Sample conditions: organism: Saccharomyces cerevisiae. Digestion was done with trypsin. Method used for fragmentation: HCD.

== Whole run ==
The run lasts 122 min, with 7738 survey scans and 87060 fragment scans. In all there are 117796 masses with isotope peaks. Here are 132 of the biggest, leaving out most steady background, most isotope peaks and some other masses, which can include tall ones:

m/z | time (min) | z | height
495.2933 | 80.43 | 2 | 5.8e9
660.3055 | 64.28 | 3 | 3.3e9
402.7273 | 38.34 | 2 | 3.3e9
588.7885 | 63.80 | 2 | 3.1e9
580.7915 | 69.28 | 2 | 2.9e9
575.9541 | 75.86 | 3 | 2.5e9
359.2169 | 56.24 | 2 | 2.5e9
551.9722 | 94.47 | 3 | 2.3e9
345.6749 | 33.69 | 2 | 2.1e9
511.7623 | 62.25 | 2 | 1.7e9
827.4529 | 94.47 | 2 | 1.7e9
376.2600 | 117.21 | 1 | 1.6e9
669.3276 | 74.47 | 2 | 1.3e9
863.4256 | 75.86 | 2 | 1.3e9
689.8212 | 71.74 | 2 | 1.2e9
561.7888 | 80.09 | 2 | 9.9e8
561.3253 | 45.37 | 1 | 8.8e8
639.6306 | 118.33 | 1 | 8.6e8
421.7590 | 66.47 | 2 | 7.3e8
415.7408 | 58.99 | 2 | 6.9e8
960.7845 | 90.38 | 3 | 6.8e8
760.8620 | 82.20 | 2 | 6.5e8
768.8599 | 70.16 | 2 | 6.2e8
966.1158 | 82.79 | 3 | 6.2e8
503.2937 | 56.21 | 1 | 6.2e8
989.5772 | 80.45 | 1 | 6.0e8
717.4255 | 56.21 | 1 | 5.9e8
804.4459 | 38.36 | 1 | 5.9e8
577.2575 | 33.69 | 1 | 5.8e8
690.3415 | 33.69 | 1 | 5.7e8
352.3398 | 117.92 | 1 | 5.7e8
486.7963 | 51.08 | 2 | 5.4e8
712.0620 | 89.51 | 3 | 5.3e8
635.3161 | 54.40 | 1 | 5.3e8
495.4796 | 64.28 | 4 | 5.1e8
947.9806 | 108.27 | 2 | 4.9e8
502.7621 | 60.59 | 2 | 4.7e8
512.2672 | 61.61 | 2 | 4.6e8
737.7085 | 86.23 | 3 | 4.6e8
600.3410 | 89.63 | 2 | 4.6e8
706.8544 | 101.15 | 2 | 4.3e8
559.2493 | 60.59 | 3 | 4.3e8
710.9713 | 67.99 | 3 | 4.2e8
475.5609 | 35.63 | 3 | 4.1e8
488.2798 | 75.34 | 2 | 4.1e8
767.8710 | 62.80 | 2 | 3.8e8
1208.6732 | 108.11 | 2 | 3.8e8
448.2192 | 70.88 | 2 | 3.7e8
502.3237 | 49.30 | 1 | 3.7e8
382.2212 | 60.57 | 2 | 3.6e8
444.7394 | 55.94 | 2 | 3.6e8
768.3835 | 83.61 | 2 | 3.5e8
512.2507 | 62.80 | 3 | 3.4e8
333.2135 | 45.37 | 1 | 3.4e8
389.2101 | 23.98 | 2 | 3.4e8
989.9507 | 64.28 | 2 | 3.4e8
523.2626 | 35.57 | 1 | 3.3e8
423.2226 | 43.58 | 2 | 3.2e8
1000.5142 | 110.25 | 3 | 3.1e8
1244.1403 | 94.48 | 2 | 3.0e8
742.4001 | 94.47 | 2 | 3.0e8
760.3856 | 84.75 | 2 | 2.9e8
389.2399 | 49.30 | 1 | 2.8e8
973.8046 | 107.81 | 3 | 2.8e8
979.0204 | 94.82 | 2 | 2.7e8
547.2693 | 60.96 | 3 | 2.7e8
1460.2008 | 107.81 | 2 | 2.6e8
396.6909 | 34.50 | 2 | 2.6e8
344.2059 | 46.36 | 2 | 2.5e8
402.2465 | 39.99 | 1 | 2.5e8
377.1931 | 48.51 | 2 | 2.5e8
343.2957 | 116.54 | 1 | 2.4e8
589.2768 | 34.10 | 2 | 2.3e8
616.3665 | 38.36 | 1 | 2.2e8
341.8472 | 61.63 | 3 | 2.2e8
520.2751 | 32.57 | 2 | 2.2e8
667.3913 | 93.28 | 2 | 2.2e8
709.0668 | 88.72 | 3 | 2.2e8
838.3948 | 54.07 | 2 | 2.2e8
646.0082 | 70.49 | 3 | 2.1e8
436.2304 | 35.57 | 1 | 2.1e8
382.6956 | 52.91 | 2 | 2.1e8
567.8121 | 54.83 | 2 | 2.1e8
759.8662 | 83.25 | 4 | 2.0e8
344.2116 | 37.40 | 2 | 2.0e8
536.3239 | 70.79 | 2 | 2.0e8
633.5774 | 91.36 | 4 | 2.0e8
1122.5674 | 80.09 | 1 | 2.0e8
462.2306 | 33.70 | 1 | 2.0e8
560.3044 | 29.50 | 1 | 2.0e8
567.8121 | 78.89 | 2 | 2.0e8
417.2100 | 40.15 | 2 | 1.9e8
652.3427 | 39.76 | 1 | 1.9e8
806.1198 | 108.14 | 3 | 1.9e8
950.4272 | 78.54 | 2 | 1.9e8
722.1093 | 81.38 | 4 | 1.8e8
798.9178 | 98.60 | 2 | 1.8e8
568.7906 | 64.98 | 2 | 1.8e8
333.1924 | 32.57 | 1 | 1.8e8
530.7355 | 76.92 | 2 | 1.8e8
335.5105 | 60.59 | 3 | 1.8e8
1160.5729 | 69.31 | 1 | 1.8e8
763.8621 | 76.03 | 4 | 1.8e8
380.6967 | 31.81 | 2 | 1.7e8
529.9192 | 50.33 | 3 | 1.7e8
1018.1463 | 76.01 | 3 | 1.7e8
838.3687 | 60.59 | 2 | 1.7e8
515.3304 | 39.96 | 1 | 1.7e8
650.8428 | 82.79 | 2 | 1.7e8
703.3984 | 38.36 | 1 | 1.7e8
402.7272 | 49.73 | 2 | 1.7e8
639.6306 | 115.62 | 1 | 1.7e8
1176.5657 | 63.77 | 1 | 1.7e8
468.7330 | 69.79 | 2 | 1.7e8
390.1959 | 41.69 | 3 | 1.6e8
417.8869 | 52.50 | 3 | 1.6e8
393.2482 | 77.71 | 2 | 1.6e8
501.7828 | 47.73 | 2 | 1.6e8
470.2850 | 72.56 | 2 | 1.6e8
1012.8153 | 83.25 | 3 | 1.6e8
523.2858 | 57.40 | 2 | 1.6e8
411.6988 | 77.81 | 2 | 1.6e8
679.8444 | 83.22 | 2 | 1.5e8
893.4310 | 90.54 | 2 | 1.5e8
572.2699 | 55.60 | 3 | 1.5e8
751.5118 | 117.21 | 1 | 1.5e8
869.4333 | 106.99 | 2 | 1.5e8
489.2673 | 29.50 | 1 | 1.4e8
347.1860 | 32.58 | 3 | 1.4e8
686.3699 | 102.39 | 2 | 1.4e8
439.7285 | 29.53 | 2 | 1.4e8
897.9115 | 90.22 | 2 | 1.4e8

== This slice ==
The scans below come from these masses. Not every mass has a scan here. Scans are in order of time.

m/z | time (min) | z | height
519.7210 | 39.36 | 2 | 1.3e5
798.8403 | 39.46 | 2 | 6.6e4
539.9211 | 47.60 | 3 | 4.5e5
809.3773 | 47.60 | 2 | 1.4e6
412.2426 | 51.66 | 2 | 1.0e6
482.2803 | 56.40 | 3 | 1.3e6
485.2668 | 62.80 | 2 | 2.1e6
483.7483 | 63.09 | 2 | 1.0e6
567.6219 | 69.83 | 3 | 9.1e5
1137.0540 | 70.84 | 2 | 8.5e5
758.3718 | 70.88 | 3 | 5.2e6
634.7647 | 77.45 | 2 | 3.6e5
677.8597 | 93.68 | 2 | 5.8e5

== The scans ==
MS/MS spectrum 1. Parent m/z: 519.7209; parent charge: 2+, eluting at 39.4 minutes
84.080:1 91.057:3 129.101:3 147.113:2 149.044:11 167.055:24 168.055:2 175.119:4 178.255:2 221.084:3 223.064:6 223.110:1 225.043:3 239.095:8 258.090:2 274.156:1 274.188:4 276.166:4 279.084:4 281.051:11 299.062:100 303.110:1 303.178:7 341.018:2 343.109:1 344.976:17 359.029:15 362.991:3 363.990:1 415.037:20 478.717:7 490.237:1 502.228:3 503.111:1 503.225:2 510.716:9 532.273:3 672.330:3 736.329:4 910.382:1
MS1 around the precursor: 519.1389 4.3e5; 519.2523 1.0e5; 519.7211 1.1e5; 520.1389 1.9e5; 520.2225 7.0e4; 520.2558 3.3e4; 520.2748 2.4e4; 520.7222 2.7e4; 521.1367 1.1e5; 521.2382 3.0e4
Sequences that fit:
1) QC[+71.0371]GM[+15.9949]EEVR (0.90)
Identified fragments:
mz,ion
175.12,y1
274.19,y2
532.27,y4
736.33,y6
910.38,y7
303.11,b2
672.33,y6-CH4SO
343.11,b3-NH3
510.72,p-H2O 2+

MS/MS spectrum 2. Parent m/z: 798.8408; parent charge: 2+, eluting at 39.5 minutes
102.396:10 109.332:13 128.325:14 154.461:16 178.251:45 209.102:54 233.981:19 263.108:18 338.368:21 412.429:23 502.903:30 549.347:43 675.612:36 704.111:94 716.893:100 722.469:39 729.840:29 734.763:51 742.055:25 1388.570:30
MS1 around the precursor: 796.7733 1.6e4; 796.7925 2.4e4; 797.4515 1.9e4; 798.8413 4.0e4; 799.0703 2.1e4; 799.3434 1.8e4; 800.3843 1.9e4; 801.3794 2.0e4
Sequences that fit:
1) AHSC[+71.0371]NNSSYVDSNK (0.60)
Identified fragments:
mz,ion
1388.57,y12
209.10,b2

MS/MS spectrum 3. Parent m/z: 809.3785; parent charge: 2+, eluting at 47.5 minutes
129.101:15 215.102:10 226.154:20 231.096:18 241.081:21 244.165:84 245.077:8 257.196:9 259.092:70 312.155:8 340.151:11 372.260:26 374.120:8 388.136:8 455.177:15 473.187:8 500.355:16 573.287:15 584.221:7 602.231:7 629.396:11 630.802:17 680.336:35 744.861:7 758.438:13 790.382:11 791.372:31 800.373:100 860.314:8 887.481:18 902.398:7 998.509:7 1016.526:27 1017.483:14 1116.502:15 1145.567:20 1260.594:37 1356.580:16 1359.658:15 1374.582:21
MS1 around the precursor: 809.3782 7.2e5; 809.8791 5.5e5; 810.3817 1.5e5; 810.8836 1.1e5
Sequences that fit:
1) EEVDEEEEEKKPK (0.99)
Identified fragments:
mz,ion
244.17,y2
372.26,y3
500.36,y4
629.40,y5
758.44,y6
887.48,y7
1016.53,y8
1145.57,y9
573.29,y9 2+
1260.59,y10
630.80,y10 2+
1359.66,y11
680.34,y11 2+
744.86,y12 2+
259.09,b2
473.19,b4
602.23,b5
860.31,b7
1374.58,b11
129.10,y1-H2O
226.15,y2-H2O
998.51,y8-H2O
241.08,b2-H2O
340.15,b3-H2O
455.18,b4-H2O
584.22,b5-H2O
1356.58,b11-H2O
231.10,a2
800.37,p-H2O 2+
215.10,int(VD)
245.08,int(DE)
257.20,int(KK)
374.12,int(DEE)
388.14,int(EEE)

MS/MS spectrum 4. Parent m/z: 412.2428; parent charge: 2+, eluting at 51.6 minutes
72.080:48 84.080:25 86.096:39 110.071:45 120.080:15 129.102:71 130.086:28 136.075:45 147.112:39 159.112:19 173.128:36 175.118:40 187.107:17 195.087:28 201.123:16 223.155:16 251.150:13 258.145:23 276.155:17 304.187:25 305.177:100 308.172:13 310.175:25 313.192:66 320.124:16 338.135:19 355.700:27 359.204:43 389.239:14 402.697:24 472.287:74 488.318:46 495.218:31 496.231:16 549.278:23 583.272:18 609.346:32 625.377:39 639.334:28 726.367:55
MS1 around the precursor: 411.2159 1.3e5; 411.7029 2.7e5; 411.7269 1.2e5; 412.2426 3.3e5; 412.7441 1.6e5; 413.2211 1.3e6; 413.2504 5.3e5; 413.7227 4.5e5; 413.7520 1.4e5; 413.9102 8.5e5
Sequences that fit:
1) LTHISPR (0.99)
Identified fragments:
mz,ion
175.12,y1
359.20,y3
472.29,y4
609.35,y5
305.18,y5 2+
355.70,y6 2+
86.10,immonium L/I
110.07,immonium H

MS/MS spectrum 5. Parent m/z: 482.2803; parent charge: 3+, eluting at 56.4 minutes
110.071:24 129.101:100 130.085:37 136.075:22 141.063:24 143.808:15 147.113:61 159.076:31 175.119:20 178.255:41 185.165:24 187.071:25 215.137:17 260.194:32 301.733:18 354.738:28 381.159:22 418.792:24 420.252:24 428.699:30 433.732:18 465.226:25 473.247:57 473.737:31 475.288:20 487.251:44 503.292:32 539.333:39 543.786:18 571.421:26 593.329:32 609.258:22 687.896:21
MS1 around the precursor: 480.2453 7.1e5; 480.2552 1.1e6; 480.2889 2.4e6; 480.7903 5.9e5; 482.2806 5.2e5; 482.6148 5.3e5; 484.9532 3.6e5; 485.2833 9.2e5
Sequences that fit:
1) ADGHIDKHVIVLK (0.99)
Identified fragments:
mz,ion
147.11,y1
260.19,y2
571.42,y5
354.74,y6 2+
418.79,y7 2+
187.07,b2
381.16,b4
609.26,b6
487.25,b9 2+
543.79,b10 2+
593.33,b11 2+
129.10,y1-H2O
130.09,y1-NH3
428.70,b8-H2O 2+
159.08,a2
110.07,immonium H

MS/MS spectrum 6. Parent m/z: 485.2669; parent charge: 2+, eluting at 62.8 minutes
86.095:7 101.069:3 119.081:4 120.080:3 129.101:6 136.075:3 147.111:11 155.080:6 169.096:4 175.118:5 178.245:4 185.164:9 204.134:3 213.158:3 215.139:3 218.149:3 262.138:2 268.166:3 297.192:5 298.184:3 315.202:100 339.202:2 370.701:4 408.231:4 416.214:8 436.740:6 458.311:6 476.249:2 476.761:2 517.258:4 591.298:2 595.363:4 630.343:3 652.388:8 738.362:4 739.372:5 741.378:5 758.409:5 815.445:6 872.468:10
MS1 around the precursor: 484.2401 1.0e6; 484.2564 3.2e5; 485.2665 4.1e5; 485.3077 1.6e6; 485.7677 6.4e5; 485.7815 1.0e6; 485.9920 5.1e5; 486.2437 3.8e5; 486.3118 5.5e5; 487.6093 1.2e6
Sequences that fit: none found

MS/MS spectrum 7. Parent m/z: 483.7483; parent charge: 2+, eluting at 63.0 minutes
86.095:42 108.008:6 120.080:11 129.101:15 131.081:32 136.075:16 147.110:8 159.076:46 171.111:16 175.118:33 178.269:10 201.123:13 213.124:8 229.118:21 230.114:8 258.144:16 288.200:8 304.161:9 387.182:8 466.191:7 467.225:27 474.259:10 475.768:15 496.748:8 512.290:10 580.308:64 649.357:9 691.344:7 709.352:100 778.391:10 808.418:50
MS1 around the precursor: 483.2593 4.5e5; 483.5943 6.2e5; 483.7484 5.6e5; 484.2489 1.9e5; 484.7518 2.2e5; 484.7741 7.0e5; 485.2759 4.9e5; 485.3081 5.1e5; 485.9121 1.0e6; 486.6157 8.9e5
Sequences that fit:
1) SAVEIYER (0.99)
Identified fragments:
mz,ion
175.12,y1
304.16,y2
467.23,y3
580.31,y4
709.35,y5
808.42,y6
159.08,b2
258.14,b3
387.18,b4
691.34,y5-H2O
131.08,a2
171.11,int(AV)
201.12,int(VE-CO)
229.12,int(VE)
86.10,immonium L/I
136.08,immonium Y

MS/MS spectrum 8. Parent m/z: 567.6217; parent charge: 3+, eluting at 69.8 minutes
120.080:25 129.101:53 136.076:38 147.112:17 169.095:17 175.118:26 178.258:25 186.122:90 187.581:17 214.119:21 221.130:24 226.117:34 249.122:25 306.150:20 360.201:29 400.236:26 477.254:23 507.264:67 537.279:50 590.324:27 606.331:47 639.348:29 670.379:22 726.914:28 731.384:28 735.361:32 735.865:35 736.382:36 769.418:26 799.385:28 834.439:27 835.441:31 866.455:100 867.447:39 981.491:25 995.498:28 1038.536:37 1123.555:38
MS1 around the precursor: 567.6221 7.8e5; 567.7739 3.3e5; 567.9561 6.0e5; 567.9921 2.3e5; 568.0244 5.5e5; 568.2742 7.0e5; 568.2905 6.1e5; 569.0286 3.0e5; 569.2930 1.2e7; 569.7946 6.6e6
Sequences that fit:
1) NVQVHQEPYVFNAR (0.99)
Identified fragments:
mz,ion
175.12,y1
360.20,y3
507.26,y4
606.33,y5
866.46,y7
995.50,y8
1123.56,y9
214.12,b2
735.36,y12-H2O 2+
735.87,y12-NH3 2+
186.12,a2
120.08,immonium F
136.08,immonium Y

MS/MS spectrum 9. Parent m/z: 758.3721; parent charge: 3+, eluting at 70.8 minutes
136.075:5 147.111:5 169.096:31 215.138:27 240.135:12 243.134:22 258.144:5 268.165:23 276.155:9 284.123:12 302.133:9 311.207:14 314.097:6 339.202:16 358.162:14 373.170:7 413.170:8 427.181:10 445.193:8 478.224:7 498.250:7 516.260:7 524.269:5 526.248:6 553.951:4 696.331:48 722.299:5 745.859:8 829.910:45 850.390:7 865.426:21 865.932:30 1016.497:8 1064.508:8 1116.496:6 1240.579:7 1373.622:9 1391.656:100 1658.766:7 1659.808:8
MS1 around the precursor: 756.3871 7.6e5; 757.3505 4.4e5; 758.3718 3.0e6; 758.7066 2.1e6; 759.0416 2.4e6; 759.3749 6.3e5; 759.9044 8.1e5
Sequences that fit:
1) LEDSVAPAVPTETIKEDSDEK (0.99)
Identified fragments:
mz,ion
147.11,y1
276.16,y2
1064.51,y9
1391.66,y12
696.33,y12 2+
745.86,y13 2+
829.91,y15 2+
865.43,y16 2+
243.13,b2
358.16,b3
445.19,b4
258.14,y2-H2O
373.17,y3-H2O
427.18,b4-H2O
526.25,b5-H2O
215.14,a2
169.10,int(AP)
240.14,int(APA)
268.17,int(VAP)
284.12,int(DSV-H2O)
302.13,int(DSV)
339.20,int(VAPA)
865.93,y16 2+ 13C

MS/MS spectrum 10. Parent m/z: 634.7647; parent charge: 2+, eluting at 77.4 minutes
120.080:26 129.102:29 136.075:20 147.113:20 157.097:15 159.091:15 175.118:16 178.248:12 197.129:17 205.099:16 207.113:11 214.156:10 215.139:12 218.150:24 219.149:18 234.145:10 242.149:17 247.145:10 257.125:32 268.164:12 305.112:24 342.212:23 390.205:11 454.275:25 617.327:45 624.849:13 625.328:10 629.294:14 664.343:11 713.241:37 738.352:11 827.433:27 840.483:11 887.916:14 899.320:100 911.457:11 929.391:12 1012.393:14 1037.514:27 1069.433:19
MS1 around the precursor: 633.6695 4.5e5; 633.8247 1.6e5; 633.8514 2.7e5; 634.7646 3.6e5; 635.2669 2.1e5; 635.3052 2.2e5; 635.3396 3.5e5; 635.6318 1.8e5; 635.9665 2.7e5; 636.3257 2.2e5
Sequences that fit: not identified

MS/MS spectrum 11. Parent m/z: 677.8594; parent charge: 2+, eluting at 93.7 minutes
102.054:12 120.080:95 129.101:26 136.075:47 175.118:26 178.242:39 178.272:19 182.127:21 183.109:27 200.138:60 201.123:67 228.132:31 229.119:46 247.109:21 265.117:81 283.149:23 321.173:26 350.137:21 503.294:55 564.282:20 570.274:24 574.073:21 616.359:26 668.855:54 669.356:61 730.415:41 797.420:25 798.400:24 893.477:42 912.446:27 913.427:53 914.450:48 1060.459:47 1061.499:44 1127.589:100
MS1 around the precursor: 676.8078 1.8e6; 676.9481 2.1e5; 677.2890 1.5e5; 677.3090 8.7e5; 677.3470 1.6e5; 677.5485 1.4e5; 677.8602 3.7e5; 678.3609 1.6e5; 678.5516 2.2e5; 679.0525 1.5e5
Sequences that fit:
1) QVSFYNIGASLR (0.90)
Identified fragments:
mz,ion
175.12,y1
503.29,y5
730.42,y7
893.48,y8
1127.59,y10
564.28,y10 2+
228.13,b2
200.14,a2
668.86,p-H2O 2+
669.36,p-NH3 2+
201.12,int(SL)
120.08,immonium F
136.08,immonium Y

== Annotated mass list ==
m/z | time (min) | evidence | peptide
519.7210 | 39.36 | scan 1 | QC[+71.0371]GM[+15.9949]EEVR
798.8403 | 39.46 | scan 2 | AHSC[+71.0371]NNSSYVDSNK (uncertain)
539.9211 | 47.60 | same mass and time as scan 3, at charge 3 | EEVDEEEEEKKPK
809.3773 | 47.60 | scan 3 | EEVDEEEEEKKPK
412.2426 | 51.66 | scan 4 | LTHISPR
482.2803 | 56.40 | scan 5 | ADGHIDKHVIVLK
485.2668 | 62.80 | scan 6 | unknown
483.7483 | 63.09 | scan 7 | SAVEIYER
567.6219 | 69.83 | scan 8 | NVQVHQEPYVFNAR
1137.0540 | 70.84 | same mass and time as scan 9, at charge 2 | LEDSVAPAVPTETIKEDSDEK
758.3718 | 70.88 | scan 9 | LEDSVAPAVPTETIKEDSDEK
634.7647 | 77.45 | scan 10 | unknown
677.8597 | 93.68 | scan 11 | QVSFYNIGASLR